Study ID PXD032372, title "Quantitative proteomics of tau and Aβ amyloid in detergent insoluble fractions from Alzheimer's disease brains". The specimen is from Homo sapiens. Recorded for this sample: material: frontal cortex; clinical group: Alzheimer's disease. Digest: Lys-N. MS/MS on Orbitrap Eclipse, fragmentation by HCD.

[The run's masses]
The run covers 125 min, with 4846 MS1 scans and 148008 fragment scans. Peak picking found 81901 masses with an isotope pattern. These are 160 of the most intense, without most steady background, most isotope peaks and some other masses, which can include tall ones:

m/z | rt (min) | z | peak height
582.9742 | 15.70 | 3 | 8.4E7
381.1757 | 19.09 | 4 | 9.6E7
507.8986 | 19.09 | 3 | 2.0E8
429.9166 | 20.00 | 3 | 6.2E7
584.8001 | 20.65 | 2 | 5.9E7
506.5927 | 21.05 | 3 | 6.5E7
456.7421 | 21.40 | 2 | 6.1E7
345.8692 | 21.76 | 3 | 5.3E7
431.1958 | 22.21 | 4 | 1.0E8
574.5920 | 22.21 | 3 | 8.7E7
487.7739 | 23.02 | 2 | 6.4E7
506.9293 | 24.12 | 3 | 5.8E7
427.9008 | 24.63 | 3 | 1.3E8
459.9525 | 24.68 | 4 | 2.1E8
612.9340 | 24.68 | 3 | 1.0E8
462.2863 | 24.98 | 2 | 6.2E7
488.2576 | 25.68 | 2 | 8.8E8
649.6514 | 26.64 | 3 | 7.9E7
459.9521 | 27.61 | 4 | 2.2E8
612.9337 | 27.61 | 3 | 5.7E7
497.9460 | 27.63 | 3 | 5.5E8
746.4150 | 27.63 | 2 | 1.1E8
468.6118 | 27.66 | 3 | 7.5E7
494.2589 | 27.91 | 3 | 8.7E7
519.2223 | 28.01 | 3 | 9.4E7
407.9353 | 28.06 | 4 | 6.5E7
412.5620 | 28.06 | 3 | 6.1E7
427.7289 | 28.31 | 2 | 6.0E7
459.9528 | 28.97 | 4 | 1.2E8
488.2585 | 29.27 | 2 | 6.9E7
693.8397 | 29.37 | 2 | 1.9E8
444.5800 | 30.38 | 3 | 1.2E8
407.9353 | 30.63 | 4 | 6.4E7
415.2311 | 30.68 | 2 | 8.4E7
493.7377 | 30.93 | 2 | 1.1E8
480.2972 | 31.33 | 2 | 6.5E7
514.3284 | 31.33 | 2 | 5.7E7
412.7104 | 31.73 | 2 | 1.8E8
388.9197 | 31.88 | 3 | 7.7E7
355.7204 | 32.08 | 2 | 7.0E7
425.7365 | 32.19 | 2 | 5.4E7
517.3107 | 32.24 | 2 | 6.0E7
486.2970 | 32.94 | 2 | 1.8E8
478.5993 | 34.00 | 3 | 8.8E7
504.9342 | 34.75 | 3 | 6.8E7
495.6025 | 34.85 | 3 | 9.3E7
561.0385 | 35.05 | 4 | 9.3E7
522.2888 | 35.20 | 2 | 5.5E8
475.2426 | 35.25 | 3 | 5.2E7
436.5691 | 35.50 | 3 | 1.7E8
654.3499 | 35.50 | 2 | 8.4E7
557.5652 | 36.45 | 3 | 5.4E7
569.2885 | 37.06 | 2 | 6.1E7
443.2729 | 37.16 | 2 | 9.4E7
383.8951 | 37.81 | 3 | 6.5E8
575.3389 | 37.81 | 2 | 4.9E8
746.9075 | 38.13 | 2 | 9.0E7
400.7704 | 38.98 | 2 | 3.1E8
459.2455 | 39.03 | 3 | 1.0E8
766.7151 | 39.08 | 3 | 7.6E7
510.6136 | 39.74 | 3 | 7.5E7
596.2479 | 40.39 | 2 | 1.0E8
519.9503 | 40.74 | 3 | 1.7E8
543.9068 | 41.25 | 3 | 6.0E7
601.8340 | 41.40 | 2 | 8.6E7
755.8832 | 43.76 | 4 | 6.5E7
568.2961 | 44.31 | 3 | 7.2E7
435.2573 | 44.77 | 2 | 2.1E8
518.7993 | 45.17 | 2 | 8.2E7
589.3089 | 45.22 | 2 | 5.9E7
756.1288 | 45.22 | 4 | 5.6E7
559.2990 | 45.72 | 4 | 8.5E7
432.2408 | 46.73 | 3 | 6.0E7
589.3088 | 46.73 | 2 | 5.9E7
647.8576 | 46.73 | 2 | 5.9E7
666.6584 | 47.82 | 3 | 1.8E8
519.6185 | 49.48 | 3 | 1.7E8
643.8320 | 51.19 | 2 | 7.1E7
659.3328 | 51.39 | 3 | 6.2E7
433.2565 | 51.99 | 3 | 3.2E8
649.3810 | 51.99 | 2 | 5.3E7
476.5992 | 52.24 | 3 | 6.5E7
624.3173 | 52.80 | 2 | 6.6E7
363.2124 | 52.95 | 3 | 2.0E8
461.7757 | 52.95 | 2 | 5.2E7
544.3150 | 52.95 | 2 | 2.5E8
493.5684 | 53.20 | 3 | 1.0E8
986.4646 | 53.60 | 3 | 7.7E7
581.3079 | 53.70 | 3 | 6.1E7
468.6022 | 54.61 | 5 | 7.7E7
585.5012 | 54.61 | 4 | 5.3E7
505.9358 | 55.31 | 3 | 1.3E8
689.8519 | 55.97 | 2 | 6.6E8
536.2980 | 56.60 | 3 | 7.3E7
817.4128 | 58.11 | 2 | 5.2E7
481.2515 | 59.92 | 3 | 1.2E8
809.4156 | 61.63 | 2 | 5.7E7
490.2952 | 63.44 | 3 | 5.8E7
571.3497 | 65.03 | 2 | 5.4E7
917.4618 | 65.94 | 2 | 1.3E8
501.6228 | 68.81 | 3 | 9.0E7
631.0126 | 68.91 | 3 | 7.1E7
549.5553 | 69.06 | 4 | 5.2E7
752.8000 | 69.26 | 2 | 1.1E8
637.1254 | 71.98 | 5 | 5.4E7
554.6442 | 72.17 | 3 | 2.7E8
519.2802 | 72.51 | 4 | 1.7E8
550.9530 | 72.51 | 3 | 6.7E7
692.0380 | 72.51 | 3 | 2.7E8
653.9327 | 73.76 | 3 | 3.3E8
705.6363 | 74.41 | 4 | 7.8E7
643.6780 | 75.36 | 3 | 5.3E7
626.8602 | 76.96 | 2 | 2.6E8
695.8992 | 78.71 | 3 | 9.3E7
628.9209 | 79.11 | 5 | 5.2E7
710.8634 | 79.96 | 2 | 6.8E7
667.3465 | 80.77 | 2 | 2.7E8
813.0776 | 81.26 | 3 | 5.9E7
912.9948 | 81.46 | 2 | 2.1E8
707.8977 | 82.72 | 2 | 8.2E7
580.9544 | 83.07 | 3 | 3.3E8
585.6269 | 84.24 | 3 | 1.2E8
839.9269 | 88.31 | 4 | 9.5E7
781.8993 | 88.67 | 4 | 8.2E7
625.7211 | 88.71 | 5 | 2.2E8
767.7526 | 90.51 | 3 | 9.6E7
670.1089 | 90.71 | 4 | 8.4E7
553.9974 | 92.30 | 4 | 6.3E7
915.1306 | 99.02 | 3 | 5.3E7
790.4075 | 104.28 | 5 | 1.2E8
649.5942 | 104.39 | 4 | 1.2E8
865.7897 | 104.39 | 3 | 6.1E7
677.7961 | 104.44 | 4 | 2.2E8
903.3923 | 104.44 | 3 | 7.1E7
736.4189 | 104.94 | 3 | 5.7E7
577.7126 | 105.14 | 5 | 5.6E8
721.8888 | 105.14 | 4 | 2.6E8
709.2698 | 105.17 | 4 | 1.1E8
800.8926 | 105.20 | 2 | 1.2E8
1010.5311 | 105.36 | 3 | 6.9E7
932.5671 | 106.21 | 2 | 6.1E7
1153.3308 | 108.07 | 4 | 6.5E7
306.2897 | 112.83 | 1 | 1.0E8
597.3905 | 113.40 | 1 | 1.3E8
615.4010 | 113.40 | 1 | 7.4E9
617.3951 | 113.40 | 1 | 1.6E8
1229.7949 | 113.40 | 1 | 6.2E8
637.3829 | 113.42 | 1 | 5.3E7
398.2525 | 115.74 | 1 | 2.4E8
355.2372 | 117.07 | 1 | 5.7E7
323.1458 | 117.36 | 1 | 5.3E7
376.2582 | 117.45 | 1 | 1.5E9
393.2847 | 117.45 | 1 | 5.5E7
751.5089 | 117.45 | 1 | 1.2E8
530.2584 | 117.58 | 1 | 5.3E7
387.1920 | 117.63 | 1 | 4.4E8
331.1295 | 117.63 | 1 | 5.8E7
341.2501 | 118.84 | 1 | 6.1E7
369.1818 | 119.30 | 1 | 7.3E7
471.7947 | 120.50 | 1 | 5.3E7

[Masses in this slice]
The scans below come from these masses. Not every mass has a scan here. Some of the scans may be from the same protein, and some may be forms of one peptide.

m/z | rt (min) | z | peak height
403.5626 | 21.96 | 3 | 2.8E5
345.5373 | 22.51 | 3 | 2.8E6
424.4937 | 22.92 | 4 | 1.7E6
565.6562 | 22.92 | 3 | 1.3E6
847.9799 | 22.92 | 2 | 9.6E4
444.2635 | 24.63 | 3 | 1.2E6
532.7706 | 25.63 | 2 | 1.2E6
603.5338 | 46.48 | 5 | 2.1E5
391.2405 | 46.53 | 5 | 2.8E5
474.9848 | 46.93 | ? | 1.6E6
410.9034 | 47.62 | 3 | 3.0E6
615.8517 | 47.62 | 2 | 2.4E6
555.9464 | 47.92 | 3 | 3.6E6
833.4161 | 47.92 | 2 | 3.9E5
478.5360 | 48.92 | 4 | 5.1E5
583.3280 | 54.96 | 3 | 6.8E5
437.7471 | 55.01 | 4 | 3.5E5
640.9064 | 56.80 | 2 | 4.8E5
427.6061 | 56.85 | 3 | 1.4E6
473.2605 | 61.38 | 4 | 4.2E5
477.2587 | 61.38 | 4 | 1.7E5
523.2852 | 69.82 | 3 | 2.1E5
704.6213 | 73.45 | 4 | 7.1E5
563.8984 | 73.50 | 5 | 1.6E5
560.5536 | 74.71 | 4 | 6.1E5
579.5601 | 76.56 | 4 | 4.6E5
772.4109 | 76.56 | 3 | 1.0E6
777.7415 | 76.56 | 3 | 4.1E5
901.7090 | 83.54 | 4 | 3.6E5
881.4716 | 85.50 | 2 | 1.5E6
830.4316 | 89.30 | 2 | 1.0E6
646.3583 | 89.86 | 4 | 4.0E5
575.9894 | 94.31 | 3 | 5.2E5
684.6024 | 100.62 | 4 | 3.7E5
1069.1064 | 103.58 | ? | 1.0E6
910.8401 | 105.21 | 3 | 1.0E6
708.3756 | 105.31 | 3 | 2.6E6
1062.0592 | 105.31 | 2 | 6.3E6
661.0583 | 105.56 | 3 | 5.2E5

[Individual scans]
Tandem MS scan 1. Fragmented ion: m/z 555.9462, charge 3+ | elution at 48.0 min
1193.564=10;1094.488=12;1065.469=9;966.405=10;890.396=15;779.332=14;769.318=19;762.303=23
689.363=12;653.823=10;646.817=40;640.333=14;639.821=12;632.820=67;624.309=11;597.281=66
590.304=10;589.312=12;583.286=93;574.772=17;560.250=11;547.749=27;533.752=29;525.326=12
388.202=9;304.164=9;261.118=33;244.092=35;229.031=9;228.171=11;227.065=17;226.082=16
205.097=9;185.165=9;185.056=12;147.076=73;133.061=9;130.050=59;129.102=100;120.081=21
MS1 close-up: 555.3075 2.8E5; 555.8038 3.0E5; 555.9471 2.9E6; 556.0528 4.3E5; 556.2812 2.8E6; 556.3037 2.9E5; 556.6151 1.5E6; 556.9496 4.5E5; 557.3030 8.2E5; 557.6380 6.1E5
ID: KVC[+57.0215]GDSDKGFVVINQ (99%)
Source protein: T-complex protein 1 subunit zeta (CCT6A, P40227)
Ion assignments:
120.081: Imm-F
130.050: y1-17
147.076: y1
205.097: int(GF)
228.171: b2
244.092: y2-17
261.118: y2
304.164: int(GFV)
388.202: b3
547.749: b10(2+)
560.250: b5
597.281: b11(2+)
639.821: y12(2+)
646.817: b12(2+)
762.303: b7
890.396: b8
1094.488: b10
1193.564: b11

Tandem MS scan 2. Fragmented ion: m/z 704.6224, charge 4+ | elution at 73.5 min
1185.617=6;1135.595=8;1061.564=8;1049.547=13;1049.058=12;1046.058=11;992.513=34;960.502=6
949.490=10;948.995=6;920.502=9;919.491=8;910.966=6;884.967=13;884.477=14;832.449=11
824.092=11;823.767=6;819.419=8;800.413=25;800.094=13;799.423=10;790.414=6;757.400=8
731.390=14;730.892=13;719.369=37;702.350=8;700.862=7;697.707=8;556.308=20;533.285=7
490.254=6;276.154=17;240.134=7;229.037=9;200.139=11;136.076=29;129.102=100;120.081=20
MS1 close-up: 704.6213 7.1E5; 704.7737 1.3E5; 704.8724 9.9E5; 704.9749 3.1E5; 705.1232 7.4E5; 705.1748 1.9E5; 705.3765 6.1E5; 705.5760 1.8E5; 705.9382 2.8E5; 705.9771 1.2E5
ID: KQADLYISEGLHPRIITEGFEAAKE (90%)
Source protein: T-complex protein 1 subunit zeta (CCT6A, P40227)
Ion assignments:
120.081: b2-18(2+)
136.076: Imm-Y
200.139: int(AK)
240.134: b2-17
276.154: y2
533.285: y14(3+)
556.308: b5
702.350: b6-17
719.369: b6
730.892: y13(2+)
731.390: y13(2+) 13C
790.414: y14-18(2+)
799.423: y14(2+)
800.094: b21(3+)
823.767: b22(3+)
832.449: b7
884.477: y16(2+)
919.491: b8
920.502: b8 13C
948.995: y17(2+)
949.490: y17(2+) 13C
992.513: y18(2+)
1049.058: y19(2+)
1061.564: b19(2+)

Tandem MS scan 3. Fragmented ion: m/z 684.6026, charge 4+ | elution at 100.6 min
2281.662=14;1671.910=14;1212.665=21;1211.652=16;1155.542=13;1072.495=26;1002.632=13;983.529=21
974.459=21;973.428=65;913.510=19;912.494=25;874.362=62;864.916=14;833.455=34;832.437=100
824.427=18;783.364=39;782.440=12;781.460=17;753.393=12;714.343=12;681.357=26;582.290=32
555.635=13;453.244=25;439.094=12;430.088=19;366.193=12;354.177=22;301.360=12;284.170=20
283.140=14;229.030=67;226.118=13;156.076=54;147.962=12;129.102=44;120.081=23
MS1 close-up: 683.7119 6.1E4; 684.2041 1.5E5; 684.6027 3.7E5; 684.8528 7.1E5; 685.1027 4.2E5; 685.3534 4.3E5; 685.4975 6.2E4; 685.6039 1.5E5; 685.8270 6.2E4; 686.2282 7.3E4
ID: KNAIDDGC[+57.0215]VVPGAGAVEVAMAEALIKH (90%)
Source protein: T-complex protein 1 subunit zeta (CCT6A, P40227)
Ion assignments:
156.076: y1
226.118: b2-17
283.140: int(PGAG)
284.170: y2
354.177: int(PGAGA)
453.244: int(PGAGAV)
714.343: b7
781.460: y7
832.437: y17(2+)
874.362: b8
912.494: y8
973.428: b9
983.529: y9
1072.495: b10
1211.652: y11
1212.665: y11 13C

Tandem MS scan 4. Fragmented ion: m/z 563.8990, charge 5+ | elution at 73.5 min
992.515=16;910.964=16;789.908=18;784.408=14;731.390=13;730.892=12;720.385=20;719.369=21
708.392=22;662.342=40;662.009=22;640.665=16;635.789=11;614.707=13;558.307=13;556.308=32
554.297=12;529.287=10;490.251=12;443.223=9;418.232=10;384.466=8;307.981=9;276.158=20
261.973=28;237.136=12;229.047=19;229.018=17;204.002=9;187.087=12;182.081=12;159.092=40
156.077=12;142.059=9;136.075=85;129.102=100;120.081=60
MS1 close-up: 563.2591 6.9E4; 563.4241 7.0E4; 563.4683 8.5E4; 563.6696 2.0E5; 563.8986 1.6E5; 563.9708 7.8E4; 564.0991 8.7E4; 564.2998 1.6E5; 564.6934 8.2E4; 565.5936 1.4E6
The same neutral mass as scan 2, at another charge and at about the same time. The peaks in common include that scan's b5, b6, y2, y13(2+) and y18(2+).
ID: KQADLYISEGLHPRIITEGFEAAKE (90%)
Source protein: T-complex protein 1 subunit zeta (CCT6A, P40227)
Ion assignments:
120.081: b2-18(2+)
136.075: Imm-Y
276.158: y2
418.232: y4
443.223: b4
556.308: b5
662.009: y18(3+)
662.342: y18(3+) 13C
719.369: b6
730.892: y13(2+)
731.390: y13(2+) 13C
992.515: y18(2+)

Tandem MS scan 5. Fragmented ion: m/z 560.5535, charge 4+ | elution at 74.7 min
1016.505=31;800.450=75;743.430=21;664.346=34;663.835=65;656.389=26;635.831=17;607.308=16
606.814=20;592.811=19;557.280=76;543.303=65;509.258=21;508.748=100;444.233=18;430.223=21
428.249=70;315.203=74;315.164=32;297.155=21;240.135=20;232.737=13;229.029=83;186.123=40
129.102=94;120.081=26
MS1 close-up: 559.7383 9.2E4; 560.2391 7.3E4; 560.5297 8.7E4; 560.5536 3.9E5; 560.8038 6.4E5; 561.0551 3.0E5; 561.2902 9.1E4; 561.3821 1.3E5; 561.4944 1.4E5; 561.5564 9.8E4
ID: KDTRSLGEEPVGGLGSLLDPAK (90%)
Source protein: SH3 and multiple ankyrin repeat domains protein 3 (SHANK3, Q9BYB0)
Ion assignments:
129.102: y1-18
315.164: int(GLGS)
315.203: y3
430.223: y4
444.233: b8(2+)
508.748: b9(2+)
557.280: b10(2+)
606.814: b11(2+)
656.389: y6
663.835: b13(2+)
743.430: y7
800.450: y8
1016.505: b9

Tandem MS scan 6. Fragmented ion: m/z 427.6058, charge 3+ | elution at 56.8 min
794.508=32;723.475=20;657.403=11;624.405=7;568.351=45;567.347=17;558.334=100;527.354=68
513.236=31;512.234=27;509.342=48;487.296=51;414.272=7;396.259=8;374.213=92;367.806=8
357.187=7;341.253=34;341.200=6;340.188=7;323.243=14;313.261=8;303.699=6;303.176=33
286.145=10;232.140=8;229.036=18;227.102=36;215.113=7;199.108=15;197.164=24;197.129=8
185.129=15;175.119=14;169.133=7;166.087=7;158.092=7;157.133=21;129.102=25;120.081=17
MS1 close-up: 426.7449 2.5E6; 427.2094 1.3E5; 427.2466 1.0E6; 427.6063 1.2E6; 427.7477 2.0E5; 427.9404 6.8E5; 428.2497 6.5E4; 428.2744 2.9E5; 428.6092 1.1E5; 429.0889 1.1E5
ID: KALLTPVAIAAGR (95%)
Source protein: Glutathione reductase, mitochondrial (GSR, P00390)
Ion assignments:
157.133: int(AL-28)
158.092: y1-17
169.133: int(PV-28)
175.119: y1
185.129: int(AL)
197.129: int(PV)
199.108: int(TP)
215.113: y2-17
232.140: y2
303.176: y3
303.699: b6-18(2+)
357.187: y4-17
374.213: y4
487.296: y5
509.342: b5-18
527.354: b5
558.334: y6
624.405: b6
657.403: y7
723.475: b7
794.508: b8

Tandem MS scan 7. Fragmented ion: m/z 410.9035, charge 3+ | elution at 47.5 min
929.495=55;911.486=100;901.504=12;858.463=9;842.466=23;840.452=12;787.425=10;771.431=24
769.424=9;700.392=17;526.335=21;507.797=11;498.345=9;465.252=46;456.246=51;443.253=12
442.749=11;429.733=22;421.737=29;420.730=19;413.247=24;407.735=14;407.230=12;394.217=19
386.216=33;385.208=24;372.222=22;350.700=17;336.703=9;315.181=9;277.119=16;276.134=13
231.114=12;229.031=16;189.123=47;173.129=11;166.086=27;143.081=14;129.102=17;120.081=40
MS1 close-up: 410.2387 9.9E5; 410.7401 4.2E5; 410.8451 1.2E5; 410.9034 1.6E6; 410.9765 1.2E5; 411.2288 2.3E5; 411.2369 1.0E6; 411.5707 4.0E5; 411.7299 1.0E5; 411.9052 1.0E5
ID: KRLC[+57.0215]AAAASILG (99%)
Source protein: D-dopachrome decarboxylase (DDT, P30046) (or a close relative)
Ion assignments:
143.081: int(AA)
189.123: y2
315.181: b5(2+)
350.700: b6(2+)
386.216: b7(2+)
421.737: b8(2+)
456.246: b9-18(2+)
465.252: b9(2+)
700.392: b6
771.431: b7
842.466: b8
901.504: a9
911.486: b9-18
929.495: b9

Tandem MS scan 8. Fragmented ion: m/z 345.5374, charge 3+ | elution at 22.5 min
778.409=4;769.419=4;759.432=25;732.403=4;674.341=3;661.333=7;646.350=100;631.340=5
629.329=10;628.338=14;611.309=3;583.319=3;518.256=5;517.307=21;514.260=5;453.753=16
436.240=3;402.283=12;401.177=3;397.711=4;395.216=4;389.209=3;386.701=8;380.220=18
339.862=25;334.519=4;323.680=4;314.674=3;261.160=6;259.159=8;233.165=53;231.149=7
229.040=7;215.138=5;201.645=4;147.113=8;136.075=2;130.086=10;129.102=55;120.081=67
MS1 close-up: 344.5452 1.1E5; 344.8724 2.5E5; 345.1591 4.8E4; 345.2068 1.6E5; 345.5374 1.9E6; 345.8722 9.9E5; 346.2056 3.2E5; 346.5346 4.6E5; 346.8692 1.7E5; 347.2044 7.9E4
ID: KFIEDRVK (99%)
Source protein: T-complex protein 1 subunit zeta (CCT6A, P40227)
Ion assignments:
120.081: Imm-F
129.102: y1-18
130.086: y1-17
147.113: y1
201.645: y3(2+)
233.165: int(FI-28)
259.159: y4(2+)
261.160: int(FI)
314.674: y5-18(2+)
323.680: y5(2+)
339.862: prec-17(3+)
380.220: y6(2+)
386.701: b6-17(2+)
395.216: b6(2+)
401.177: int(EDR)
402.283: y3
436.240: b7-17(2+)
453.753: y7(2+)
514.260: int(IEDR)
517.307: y4
628.338: y5-18
629.329: y5-17
646.350: y5
759.432: y6

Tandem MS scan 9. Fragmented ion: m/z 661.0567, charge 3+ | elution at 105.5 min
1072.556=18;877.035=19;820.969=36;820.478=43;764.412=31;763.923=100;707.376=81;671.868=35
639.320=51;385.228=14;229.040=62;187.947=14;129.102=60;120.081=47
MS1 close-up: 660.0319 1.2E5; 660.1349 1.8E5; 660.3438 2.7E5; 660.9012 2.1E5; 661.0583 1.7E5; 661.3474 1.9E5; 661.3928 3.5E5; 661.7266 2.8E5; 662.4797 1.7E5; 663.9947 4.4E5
ID: KGRAQLGVQAFADALLIIP (60%)
Source protein: T-complex protein 1 subunit zeta (CCT6A, P40227), if the peptide is right
Ion assignments:
120.081: Imm-F
671.868: b13(2+)
707.376: b14(2+)
763.923: b15(2+)
820.478: b16(2+)

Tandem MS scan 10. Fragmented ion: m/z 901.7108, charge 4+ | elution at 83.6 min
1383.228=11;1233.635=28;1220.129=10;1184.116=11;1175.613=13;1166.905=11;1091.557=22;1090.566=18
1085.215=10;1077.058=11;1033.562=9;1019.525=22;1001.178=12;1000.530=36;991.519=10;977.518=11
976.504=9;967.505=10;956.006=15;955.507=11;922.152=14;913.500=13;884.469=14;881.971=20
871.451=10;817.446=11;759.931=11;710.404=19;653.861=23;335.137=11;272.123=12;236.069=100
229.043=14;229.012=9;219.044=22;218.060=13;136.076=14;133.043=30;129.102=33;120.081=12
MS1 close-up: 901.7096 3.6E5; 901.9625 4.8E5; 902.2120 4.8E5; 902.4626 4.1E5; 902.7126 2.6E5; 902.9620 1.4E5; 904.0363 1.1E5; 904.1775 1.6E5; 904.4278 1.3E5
ID: KLGIQTDDKGHIIVDEFQNTNVKGIYAVGDVC[+57.0215]G (90%)
Source protein: Glutathione reductase, mitochondrial (GSR, P00390)
Ion assignments:
120.081: Imm-F
133.043: Imm-C(cam)
136.076: Imm-Y
218.060: y2-18
236.069: y2
272.123: int(VGD)
335.137: y3
653.861: b12(2+)
710.404: b13(2+)
759.931: b14(2+)
817.446: b15(2+)
871.451: b8
881.971: b16(2+)
884.469: b24(3+)
922.152: b25(3+)
955.507: b17(2+)
956.006: b17(2+) 13C
976.504: b26(3+)
1019.525: b18(2+)
1090.566: b30(3+)
1175.613: b11-18
1184.116: b21(2+)
1233.635: b22(2+)

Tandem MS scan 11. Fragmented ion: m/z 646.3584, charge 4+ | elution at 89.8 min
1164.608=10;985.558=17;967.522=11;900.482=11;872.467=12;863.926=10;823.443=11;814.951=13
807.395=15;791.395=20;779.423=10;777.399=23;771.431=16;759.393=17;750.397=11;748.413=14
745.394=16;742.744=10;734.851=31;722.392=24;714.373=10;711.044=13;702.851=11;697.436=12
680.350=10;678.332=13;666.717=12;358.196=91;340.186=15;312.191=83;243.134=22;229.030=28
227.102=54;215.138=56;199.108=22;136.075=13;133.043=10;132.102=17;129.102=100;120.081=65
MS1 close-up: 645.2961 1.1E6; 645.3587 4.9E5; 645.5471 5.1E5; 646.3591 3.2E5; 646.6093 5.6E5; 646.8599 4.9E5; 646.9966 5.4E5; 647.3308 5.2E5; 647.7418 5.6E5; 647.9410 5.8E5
ID: KTVEEALTIKNTDIAKELC[+57.0215]LPPV (90%)
Source protein: Iron-sulfur cluster assembly enzyme ISCU (ISCU, Q9H1K1)
Ion assignments:
133.043: Imm-C(cam)
215.138: y2
312.191: y3
666.717: b18(3+)
722.392: b13(2+)
771.431: b7
872.467: b8
985.558: b9

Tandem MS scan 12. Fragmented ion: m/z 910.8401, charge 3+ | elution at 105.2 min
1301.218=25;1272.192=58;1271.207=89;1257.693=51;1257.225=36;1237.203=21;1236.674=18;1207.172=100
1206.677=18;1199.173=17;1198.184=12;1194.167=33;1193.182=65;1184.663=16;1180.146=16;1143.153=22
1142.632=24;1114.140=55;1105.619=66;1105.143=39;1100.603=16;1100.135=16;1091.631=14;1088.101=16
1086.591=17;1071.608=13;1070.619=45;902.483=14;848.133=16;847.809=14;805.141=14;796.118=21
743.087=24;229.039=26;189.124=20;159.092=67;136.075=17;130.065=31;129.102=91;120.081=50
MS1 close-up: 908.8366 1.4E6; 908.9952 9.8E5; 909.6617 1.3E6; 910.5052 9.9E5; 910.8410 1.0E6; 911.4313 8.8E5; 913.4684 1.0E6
ID: KELALGQDRILIRFFPLESWQIG as its M+1 isotope (90%)
Source protein: D-dopachrome decarboxylase (DDT, P30046)
Ion assignments:
120.081: Imm-F
159.092: Imm-W
189.124: y2
1070.619: b18(2+)
1088.101: y18(2+)
1105.143: b19-18(2+)
1105.619: b19-17(2+)
1114.140: b19(2+)
1180.146: y20(2+)
1198.184: b20-18(2+)
1207.172: b20(2+)
1236.674: y21(2+)
1271.207: b21(2+)
1301.218: y22(2+)

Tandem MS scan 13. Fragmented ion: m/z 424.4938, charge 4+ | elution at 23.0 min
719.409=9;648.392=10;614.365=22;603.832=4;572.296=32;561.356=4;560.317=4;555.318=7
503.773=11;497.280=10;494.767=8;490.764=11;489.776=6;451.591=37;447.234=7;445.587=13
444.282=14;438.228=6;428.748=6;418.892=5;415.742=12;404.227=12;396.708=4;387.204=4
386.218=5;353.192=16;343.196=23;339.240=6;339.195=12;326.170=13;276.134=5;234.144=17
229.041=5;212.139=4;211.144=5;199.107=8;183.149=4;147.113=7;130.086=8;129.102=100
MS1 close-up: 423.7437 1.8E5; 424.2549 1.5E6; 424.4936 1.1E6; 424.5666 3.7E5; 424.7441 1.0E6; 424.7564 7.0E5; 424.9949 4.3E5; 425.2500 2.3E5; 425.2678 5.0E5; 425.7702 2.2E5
ID: KVDPRKDAHSTLLSK (90%)
Source protein: Protein NipSnap homolog 1 (NIPSNAP1, Q9BPW8)
Ion assignments:
129.102: y1-18
130.086: y1-17
147.113: y1
211.144: b2-17
234.144: y2
326.170: b3-17
343.196: b3
428.748: y8(2+)
451.591: y12(3+)
497.280: int(DPRK)
561.356: y5
648.392: y6

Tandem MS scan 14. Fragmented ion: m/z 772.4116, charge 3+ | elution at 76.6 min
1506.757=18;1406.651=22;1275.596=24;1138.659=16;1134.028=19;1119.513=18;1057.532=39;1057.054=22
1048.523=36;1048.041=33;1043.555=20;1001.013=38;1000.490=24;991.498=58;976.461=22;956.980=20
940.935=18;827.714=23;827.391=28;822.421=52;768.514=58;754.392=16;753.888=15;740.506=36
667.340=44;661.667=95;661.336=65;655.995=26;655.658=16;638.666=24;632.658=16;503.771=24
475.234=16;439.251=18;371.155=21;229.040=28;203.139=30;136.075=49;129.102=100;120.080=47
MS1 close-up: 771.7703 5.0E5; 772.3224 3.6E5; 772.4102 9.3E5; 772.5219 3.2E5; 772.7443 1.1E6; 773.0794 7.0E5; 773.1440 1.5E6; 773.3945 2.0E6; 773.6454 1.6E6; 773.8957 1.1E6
ID: KDGNVLLHEMQIQHPTASLIA (90%)
Source protein: T-complex protein 1 subunit zeta (CCT6A, P40227)
Ion assignments:
203.139: y2
439.251: b8(2+)
503.771: b9(2+)
753.888: b13(2+)
754.392: b13(2+) 13C
822.421: b14(2+)
956.980: b17(2+)
991.498: b18-18(2+)
1000.490: b18(2+)
1048.041: b19-18(2+)
1048.523: b19-17(2+)
1057.054: b19(2+)
1506.757: b13
Apparently also in the isolation window: KRVIISAPSADAPMFVMGVNHEKYDNSL (4+), giving b7 768.514, y9 1119.513, b11 1138.659, y11 1275.596

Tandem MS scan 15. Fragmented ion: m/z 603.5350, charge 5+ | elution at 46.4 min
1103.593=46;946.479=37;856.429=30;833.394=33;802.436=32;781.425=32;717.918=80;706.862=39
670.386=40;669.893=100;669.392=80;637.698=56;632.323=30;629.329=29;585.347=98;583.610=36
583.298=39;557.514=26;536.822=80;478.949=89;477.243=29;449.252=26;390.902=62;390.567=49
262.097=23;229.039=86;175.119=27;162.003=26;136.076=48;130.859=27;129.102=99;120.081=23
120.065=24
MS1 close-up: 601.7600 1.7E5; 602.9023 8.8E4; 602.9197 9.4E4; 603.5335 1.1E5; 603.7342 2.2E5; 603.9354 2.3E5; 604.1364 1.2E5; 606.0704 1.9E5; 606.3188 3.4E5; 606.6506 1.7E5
ID: KISPSGPGGPGPAPGPGPAPPAPPAPPPRGPKR (90%)
Source protein: SH3 and multiple ankyrin repeat domains protein 3 (SHANK3, Q9BYB0)
Ion assignments:
175.119: y1
390.567: y11(3+)
390.902: y11(3+) 13C
477.243: int(PGPAPG)
478.949: y14(3+)
536.822: y10(2+)
585.347: y11(2+)
629.329: b15(2+)
637.698: y20(3+)
669.392: y13(2+)
669.893: y13(2+) 13C
717.918: y14(2+)
781.425: b9
1103.593: b13

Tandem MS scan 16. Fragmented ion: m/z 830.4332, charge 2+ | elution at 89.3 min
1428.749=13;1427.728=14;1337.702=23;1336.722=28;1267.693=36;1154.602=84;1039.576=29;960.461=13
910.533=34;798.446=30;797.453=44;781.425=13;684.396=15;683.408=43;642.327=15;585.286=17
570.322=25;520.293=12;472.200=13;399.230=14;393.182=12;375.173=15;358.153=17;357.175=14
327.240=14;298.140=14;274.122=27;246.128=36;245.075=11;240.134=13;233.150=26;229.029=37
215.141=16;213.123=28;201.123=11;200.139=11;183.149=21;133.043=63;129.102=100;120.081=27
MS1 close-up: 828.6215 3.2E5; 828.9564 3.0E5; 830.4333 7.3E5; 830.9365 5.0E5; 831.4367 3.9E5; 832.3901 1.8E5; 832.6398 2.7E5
ID: KVVNEINIEDLC[+57.0215]LT (99%)
Source protein: CDGSH iron-sulfur domain-containing protein 2 (CISD2, Q8N5K1)
Ion assignments:
133.043: Imm-C(cam)
215.141: y2-18
233.150: y2
245.075: int(ED)
246.128: int(LC[+57.0215]-28)
274.122: int(LC[+57.0215])
327.240: b3
357.175: int(NEI)
375.173: y3-18
393.182: y3
399.230: b7(2+)
472.200: int(NIED)
520.293: b9(2+)
570.322: b5
683.408: b6
797.453: b7
910.533: b8
1039.576: b9
1154.602: b10
1267.693: b11
1427.728: b12

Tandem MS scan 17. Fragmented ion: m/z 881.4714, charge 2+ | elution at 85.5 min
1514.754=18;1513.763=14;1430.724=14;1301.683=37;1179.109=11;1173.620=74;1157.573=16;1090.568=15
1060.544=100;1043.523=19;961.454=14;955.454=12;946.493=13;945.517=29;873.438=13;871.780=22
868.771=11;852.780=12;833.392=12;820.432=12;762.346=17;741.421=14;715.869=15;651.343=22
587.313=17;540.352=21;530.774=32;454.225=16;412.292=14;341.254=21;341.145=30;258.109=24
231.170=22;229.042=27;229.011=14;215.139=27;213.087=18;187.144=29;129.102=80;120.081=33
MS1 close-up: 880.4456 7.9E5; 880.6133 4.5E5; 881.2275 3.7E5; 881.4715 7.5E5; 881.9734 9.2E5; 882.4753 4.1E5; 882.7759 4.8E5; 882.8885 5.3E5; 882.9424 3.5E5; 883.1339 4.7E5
ID: KVLAQNSGFDLQETLV (99%)
Source protein: T-complex protein 1 subunit zeta (CCT6A, P40227)
Ion assignments:
120.081: Imm-F
187.144: int(TL-28)
215.139: int(TL)
231.170: y2
258.109: int(QE)
341.254: b3
412.292: b4
530.774: b10(2+)
540.352: b5
587.313: b11(2+)
651.343: b12(2+)
715.869: b13(2+)
741.421: b7
945.517: b9
946.493: y8-18
1043.523: b10-17
1060.544: b10
1173.620: b11
1301.683: b12
1430.724: b13
1513.763: b14-18
1514.754: b14-17

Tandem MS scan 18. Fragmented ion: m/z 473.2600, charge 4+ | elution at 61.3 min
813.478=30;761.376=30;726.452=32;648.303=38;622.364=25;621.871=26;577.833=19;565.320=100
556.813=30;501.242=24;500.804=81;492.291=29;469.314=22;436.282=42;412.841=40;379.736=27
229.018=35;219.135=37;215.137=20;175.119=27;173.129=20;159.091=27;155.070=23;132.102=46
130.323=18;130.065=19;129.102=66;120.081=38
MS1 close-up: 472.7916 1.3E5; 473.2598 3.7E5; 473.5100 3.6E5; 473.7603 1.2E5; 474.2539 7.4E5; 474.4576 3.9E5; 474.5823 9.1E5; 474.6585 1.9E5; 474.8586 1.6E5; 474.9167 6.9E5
ID: KSMTAELEELASIRRR (90%)
Source protein: SH3 and multiple ankyrin repeat domains protein 3 (SHANK3, Q9BYB0)
Ion assignments:
175.119: y1
379.736: y6(2+)
436.282: y7(2+)
492.291: y8-17(2+)
500.804: y8(2+)
501.242: b5-18
556.813: y9-17(2+)
565.320: y9(2+)
621.871: y10(2+)
648.303: b6
761.376: b7

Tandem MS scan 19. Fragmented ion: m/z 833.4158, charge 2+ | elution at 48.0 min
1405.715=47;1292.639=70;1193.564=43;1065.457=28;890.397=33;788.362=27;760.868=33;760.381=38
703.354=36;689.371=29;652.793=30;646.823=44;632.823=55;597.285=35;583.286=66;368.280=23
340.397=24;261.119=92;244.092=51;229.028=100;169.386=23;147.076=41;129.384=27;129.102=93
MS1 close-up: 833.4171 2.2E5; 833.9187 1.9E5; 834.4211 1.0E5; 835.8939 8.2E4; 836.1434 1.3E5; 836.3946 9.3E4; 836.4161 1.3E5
Same neutral mass as scan 1, at another charge and at about the same time. Shared peaks include scan 1's b8, b11, b11(2+), b12(2+), y1 and y2.
ID: KVC[+57.0215]GDSDKGFVVINQ (90%)
Source protein: T-complex protein 1 subunit zeta (CCT6A, P40227)
Ion assignments:
147.076: y1
244.092: y2-17
261.119: y2
597.285: b11(2+)
646.823: b12(2+)
703.354: b13(2+)
760.381: b14(2+)
890.397: b8
1193.564: b11
1292.639: b12
1405.715: b13

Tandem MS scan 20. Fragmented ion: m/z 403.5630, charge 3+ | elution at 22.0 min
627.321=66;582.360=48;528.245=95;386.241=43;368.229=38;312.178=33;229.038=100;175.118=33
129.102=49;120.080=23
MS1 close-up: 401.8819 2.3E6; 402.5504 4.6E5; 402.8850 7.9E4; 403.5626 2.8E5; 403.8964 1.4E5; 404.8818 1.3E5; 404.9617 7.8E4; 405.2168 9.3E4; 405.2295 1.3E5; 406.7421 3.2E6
ID: KGISPVVSEHR (99%)
Source protein: Ataxin-2 (ATXN2, Q99700)
Ion assignments:
175.118: y1
312.178: y2
368.229: b4-18
386.241: b4
528.245: y4
582.360: b6
627.321: y5

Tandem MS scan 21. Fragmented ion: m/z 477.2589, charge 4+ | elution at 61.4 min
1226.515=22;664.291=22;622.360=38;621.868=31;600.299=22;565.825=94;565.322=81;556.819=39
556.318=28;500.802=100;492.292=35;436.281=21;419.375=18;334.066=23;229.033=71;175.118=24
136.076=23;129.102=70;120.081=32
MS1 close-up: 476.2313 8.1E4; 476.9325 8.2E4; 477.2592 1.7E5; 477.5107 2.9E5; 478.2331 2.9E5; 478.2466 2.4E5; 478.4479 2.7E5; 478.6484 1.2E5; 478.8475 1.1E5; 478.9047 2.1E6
Relative to scan 18, the neutral mass is about 16.00 Da heavier. Recurring here: that scan's y1, y7(2+), y8(2+), y9(2+) and y10(2+). Shifted by that mass: scan 18's b6 to 664.291.
ID: KSM[+15.9949]TAELEELASIRRR (90%)
Source protein: SH3 and multiple ankyrin repeat domains protein 3 (SHANK3, Q9BYB0)
Ion assignments:
175.118: y1
436.281: y7(2+)
492.292: y8-17(2+)
500.802: y8(2+)
556.318: y9-18(2+)
565.322: y9(2+)
565.825: y9(2+) 13C
600.299: b6-64
621.868: y10(2+)
664.291: b6

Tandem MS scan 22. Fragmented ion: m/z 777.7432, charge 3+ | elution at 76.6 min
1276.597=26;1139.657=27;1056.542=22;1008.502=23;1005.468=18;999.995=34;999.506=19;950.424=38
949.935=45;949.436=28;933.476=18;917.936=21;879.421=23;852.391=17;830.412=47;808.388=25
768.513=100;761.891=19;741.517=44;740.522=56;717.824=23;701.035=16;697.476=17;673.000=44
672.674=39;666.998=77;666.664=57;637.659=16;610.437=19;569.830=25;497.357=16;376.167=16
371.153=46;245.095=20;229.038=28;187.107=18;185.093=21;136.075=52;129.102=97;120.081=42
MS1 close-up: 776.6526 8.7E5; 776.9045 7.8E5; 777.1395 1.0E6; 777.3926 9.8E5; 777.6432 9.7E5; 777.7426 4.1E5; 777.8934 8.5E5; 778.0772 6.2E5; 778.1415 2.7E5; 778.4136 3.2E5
Against scan 14, the neutral mass is about 15.99 Da heavier. Moved by the same mass, divided by the ion's charge: scan 14's b13(2+) to 761.891, b14(2+) to 830.412, b18(2+) to 1008.502.
ID: KDGNVLLHEM[+15.9949]QIQHPTASLIA (60%)
Source protein: T-complex protein 1 subunit zeta (CCT6A, P40227), if the peptide is right
Ion assignments:
761.891: b13(2+)
830.412: b14(2+)
999.506: b18-18(2+)
999.995: b18-17(2+)
1008.502: b18(2+)
1056.542: b19-17(2+)
Apparently also in the isolation window: KRVIISAPSADAPM[+15.9949]FVMGVNHEKYDNSL (4+), giving b4 497.357, b5 610.437, b6 697.476, b7 768.513, y8 1005.468

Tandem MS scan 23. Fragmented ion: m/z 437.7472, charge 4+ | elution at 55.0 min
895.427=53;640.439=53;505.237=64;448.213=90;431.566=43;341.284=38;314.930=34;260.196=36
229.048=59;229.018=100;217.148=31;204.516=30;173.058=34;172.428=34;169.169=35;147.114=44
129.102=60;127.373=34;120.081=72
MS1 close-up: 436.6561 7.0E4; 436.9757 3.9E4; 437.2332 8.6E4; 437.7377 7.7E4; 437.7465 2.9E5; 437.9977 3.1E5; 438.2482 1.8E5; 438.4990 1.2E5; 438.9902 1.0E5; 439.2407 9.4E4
ID: KHNELTGDNVGPLILK (90%)
Source protein: CDGSH iron-sulfur domain-containing protein 2 (CISD2, Q8N5K1)
Ion assignments:
129.102: y1-18
147.114: y1
260.196: y2
448.213: b8(2+)
505.237: b9(2+)
640.439: y6
895.427: b8

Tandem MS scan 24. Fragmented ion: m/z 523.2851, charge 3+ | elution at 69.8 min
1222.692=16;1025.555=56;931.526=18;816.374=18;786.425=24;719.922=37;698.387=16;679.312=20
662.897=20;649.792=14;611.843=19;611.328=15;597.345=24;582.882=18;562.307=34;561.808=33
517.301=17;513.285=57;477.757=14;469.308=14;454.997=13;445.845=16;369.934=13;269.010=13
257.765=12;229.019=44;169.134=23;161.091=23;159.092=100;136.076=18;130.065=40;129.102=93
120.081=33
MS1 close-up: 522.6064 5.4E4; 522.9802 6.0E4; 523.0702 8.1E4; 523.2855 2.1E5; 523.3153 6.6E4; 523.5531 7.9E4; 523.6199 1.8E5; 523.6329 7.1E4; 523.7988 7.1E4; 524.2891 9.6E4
ID: KC[+57.0215]LRLDPAAPVWAA (90%)
Source protein: SH3 and multiple ankyrin repeat domains protein 3 (SHANK3, Q9BYB0)
Ion assignments:
159.092: Imm-W
161.091: y2
477.757: b8(2+)
513.285: b9(2+)
561.808: b10(2+)
562.307: b10(2+) 13C
786.425: b6
1025.555: b9

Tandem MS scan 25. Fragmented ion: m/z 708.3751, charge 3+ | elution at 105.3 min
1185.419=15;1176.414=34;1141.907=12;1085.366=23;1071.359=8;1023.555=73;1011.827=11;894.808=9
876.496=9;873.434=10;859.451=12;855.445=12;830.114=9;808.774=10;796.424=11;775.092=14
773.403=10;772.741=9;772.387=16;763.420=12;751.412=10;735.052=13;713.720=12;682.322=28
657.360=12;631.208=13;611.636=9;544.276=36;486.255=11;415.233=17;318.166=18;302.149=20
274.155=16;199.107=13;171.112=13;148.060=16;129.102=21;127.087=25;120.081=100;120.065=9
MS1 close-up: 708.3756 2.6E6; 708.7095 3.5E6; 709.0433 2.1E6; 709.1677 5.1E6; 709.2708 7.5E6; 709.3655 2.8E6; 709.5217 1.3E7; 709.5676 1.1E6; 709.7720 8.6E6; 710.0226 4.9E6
ID: [+57.0215]-PFLELDTNLPANRVPAGLE (75%)
Source protein: D-dopachrome decarboxylase (DDT, P30046) (or a close relative), if the peptide is right
Ion assignments:
120.081: Imm-F
127.087: a1
148.060: y1
171.112: int(GL)
274.155: a2
302.149: b2
318.166: y3
415.233: b3
486.255: y5
544.276: b4
657.360: b5
772.387: b6
859.451: b15-17(2+)
873.434: b7
1023.555: y10

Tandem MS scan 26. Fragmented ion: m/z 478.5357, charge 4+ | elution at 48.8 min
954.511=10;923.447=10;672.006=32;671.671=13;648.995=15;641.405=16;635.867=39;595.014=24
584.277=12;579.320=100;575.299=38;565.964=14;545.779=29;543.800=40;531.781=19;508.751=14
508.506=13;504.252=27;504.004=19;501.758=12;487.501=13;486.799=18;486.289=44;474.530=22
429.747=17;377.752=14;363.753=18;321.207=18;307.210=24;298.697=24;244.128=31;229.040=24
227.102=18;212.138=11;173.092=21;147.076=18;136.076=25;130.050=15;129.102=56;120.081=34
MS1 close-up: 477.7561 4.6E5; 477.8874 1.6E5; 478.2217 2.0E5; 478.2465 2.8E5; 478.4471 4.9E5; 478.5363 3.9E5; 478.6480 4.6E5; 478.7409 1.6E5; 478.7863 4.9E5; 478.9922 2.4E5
ID: KGR[+28.0313]SALLADIQQGTRLR (35%)
Source protein: WAS/WASL-interacting protein family member 3 (WIPF3, A6NGB9), if the peptide is right
Ion assignments:
321.207: b6(2+)
377.752: b7(2+)
429.747: y7(2+)
486.289: y8(2+)
543.800: y9(2+)
579.320: y10(2+)
595.014: y16(3+)
635.867: y11(2+)
641.405: b6

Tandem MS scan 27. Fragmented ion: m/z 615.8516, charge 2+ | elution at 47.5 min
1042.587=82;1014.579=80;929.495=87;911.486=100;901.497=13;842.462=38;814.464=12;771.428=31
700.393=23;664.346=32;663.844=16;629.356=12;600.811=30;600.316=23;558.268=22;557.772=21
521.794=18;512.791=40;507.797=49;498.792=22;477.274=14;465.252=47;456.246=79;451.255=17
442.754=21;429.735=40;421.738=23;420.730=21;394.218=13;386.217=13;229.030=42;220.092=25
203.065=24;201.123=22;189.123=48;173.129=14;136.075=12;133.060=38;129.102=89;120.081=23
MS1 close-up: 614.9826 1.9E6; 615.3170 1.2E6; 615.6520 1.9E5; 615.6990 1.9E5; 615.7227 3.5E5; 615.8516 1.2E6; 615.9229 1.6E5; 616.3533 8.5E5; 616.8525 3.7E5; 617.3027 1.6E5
Same neutral mass as scan 7, in a different charge state and at about the same time. The peaks in common include scan 7's b6, b7, b7(2+), b8, b8(2+), b9, b9(2+) and y2.
ID: KRLC[+57.0215]AAAASILG (99%)
Source protein: D-dopachrome decarboxylase (DDT, P30046) (or a close relative)
Ion assignments:
173.129: int(SI-28)
189.123: y2
201.123: int(SI)
386.217: b7(2+)
421.738: b8(2+)
456.246: b9-18(2+)
465.252: b9(2+)
512.791: b10-18(2+)
521.794: b10(2+)
629.356: b5
700.393: b6
771.428: b7
842.462: b8
901.497: a9
911.486: b9-18
929.495: b9
1042.587: b10

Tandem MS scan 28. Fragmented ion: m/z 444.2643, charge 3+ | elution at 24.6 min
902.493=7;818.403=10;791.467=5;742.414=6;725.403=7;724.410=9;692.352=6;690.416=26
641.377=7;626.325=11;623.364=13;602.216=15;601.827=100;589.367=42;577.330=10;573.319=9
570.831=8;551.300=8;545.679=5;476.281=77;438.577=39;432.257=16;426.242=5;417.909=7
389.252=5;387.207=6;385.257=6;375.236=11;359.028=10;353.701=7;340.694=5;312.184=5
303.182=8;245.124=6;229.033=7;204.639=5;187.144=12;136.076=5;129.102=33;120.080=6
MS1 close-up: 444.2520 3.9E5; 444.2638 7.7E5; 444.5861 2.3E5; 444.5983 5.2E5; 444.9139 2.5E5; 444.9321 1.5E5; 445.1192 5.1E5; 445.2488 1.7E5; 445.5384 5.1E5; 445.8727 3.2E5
ID: KRAPSTTLTLRS (90%)
Source protein: SH3 and multiple ankyrin repeat domains protein 3 (SHANK3, Q9BYB0)
Ion assignments:
245.124: y2-17
312.184: b6-18(2+)
375.236: y3
476.281: y4
589.367: y5
623.364: b6-18
641.377: b6
690.416: y6
724.410: b7-18
725.403: b7-17
742.414: b7
791.467: y7

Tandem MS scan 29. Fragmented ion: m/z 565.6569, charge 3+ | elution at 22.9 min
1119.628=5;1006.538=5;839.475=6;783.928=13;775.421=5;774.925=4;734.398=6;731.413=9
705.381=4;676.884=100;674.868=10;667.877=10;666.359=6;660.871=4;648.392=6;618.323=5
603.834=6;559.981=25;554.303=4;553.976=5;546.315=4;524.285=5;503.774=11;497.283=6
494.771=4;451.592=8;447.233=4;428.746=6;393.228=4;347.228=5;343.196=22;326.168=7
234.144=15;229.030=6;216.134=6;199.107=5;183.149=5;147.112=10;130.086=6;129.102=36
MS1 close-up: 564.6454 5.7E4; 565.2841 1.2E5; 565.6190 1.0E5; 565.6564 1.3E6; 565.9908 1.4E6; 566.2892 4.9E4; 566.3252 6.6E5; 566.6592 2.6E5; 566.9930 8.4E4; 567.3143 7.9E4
Same neutral mass as scan 13, in a different charge state and at about the same time. Shared peaks include scan 13's b3, y1, y2, y6, y8(2+) and y12(3+).
ID: KVDPRKDAHSTLLSK (99%)
Source protein: Protein NipSnap homolog 1 (NIPSNAP1, Q9BPW8)
Ion assignments:
129.102: y1-18
130.086: y1-17
147.112: y1
216.134: y2-18
234.144: y2
326.168: b3-17
343.196: b3
347.228: y3
393.228: y7(2+)
428.746: y8(2+)
451.592: y12(3+)
497.283: int(DPRK)
524.285: b9(2+)
559.981: prec-17(3+)
618.323: b11(2+)
648.392: y6
666.359: b12-17(2+)
667.877: y12-18(2+)
674.868: b12(2+)
676.884: y12(2+)
705.381: int(PRKDAH)
731.413: b13(2+)
734.398: y13(2+)
774.925: b14(2+)
775.421: y14-17(2+)
783.928: y14(2+)
839.475: b7

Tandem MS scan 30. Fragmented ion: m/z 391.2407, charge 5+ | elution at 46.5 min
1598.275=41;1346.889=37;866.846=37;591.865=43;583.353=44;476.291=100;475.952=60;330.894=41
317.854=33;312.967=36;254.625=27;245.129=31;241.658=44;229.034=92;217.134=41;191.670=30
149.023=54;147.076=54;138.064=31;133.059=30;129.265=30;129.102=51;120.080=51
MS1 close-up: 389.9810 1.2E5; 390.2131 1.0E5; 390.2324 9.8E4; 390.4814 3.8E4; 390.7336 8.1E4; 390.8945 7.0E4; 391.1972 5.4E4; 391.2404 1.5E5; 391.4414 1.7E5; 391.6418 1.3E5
ID: no confident match

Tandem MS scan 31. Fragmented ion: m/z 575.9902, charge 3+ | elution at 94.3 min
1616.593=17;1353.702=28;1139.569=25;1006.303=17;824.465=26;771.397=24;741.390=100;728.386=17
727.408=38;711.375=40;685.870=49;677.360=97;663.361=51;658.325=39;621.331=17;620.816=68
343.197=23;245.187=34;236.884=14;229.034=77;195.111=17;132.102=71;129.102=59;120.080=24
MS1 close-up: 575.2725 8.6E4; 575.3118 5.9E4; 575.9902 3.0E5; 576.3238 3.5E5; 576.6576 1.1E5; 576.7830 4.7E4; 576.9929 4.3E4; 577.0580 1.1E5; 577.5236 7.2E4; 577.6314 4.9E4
ID: KDVWEIPRESLQLI (99%)
Source protein: Tyrosine-protein kinase Fyn (FYN, P06241)
Ion assignments:
132.102: y1
245.187: y2
343.197: b3
620.816: b10(2+)
658.325: b5
677.360: b11(2+)
711.375: int(PRESLQ)
741.390: b12(2+)
771.397: b6
1353.702: b11

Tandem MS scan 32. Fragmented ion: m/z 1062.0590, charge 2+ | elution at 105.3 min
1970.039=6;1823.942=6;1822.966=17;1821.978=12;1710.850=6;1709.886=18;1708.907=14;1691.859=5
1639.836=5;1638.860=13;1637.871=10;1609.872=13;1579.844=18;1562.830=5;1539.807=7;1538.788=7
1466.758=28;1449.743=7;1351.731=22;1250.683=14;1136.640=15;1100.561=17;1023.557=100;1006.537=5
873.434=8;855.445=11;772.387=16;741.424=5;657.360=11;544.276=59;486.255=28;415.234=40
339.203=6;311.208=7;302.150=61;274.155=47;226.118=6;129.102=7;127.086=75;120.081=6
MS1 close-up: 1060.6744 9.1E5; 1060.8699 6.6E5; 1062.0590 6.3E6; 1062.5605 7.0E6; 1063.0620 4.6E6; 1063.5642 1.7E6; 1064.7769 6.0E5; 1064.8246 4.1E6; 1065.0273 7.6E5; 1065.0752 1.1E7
ID: [+57.0215]-PFLELDTNLPANRVPAGLE (70%)
Source protein: D-dopachrome decarboxylase (DDT, P30046) (or a close relative), if the peptide is right
Ion assignments:
120.081: Imm-F
127.086: a1
226.118: int(PAG)
274.155: a2
302.150: b2
339.203: int(PAGL)
415.234: b3
486.255: y5
544.276: b4
657.360: b5
741.424: y7
772.387: b6
873.434: b7
1006.537: y10-17
1023.557: y10
1100.561: b9
1136.640: y11
1250.683: y12
1351.731: y13
1449.743: y14-17
1466.758: y14
1538.788: b13
1579.844: y15
1609.872: a14
1637.871: b14
1638.860: b14 13C
1691.859: y16-17
1821.978: y17

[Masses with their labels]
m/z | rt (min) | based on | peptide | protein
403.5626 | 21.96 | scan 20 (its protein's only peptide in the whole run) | KGISPVVSEHR | ATXN2 (rests on one peptide)
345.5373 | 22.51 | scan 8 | KFIEDRVK | CCT6A
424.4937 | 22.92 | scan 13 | KVDPRKDAHSTLLSK | NIPSNAP1
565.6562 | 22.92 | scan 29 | KVDPRKDAHSTLLSK | NIPSNAP1
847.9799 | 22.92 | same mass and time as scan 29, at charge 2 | KVDPRKDAHSTLLSK | NIPSNAP1
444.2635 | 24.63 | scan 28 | KRAPSTTLTLRS | SHANK3
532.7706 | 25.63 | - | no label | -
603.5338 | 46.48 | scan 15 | KISPSGPGGPGPAPGPGPAPPAPPAPPPRGPKR | SHANK3
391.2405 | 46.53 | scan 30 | no label | -
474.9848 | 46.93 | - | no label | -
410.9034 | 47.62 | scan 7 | KRLC[+57.0215]AAAASILG | DDT (or a close relative)
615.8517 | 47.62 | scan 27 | KRLC[+57.0215]AAAASILG | DDT (or a close relative)
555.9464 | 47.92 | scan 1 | KVC[+57.0215]GDSDKGFVVINQ | CCT6A
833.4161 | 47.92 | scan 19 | KVC[+57.0215]GDSDKGFVVINQ | CCT6A
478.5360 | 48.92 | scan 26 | KGR[+28.0313]SALLADIQQGTRLR (only a guess) | WIPF3, if the peptide is right
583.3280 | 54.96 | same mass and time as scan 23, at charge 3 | KHNELTGDNVGPLILK | CISD2
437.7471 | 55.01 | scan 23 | KHNELTGDNVGPLILK | CISD2
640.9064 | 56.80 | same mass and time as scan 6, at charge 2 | KALLTPVAIAAGR | GSR
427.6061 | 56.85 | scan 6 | KALLTPVAIAAGR | GSR
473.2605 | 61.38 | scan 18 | KSMTAELEELASIRRR | SHANK3
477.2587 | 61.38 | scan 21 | KSM[+15.9949]TAELEELASIRRR | SHANK3
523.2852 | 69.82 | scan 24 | KC[+57.0215]LRLDPAAPVWAA | SHANK3
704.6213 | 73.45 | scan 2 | KQADLYISEGLHPRIITEGFEAAKE | CCT6A
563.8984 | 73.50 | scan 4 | KQADLYISEGLHPRIITEGFEAAKE | CCT6A
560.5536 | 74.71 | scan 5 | KDTRSLGEEPVGGLGSLLDPAK | SHANK3
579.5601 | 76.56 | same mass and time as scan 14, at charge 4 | KDGNVLLHEMQIQHPTASLIA | CCT6A
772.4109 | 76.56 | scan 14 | KDGNVLLHEMQIQHPTASLIA | CCT6A
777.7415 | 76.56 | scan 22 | KDGNVLLHEM[+15.9949]QIQHPTASLIA (uncertain) | CCT6A, if the peptide is right
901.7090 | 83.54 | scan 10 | KLGIQTDDKGHIIVDEFQNTNVKGIYAVGDVC[+57.0215]G | GSR
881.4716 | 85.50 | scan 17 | KVLAQNSGFDLQETLV | CCT6A
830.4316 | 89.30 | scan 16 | KVVNEINIEDLC[+57.0215]LT | CISD2
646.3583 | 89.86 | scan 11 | KTVEEALTIKNTDIAKELC[+57.0215]LPPV | ISCU
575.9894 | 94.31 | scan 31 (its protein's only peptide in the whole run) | KDVWEIPRESLQLI | FYN (rests on one peptide)
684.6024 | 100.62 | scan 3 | KNAIDDGC[+57.0215]VVPGAGAVEVAMAEALIKH | CCT6A
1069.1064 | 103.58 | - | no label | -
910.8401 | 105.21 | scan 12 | KELALGQDRILIRFFPLESWQIG as its M+1 isotope | DDT
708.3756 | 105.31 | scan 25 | [+57.0215]-PFLELDTNLPANRVPAGLE (uncertain) | DDT (or a close relative), if the peptide is right
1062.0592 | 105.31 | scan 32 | [+57.0215]-PFLELDTNLPANRVPAGLE (uncertain) | DDT (or a close relative), if the peptide is right
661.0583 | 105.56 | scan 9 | KGRAQLGVQAFADALLIIP (uncertain) | CCT6A, if the peptide is right

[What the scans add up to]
- Scans 1, 2, 3, 4, 8, 14, 17 and 19: 6 peptides of T-complex protein 1 subunit zeta (CCT6A, P40227). These scans cover residues 58-78, 104-128, 265-272, 280-294, 399-425 and 449-464 of its 531 residues. Scans 9 and 22 may belong here too.
- Scans 5, 15, 18, 21, 24 and 28: 5 peptides of SH3 and multiple ankyrin repeat domains protein 3 (SHANK3, Q9BYB0). These scans cover residues 97-110, 508-540, 757-784 and 1581-1602 of its 1806 residues.
- Scans 6 and 10: 2 peptides of Glutathione reductase, mitochondrial (GSR, P00390). These scans cover residues 346-391 of its 522 residues.
- Scans 7, 12 and 27: 2 peptides of D-dopachrome decarboxylase (DDT, P30046). These scans cover residues 21-32 and 87-109 of its 118 residues. 1 of the peptides could also come from a close relative. Scans 25 and 32 may belong here too.
- Scans 16 and 23: 2 peptides of CDGSH iron-sulfur domain-containing protein 2 (CISD2, Q8N5K1). These scans cover residues 81-94 and 116-131 of its 135 residues.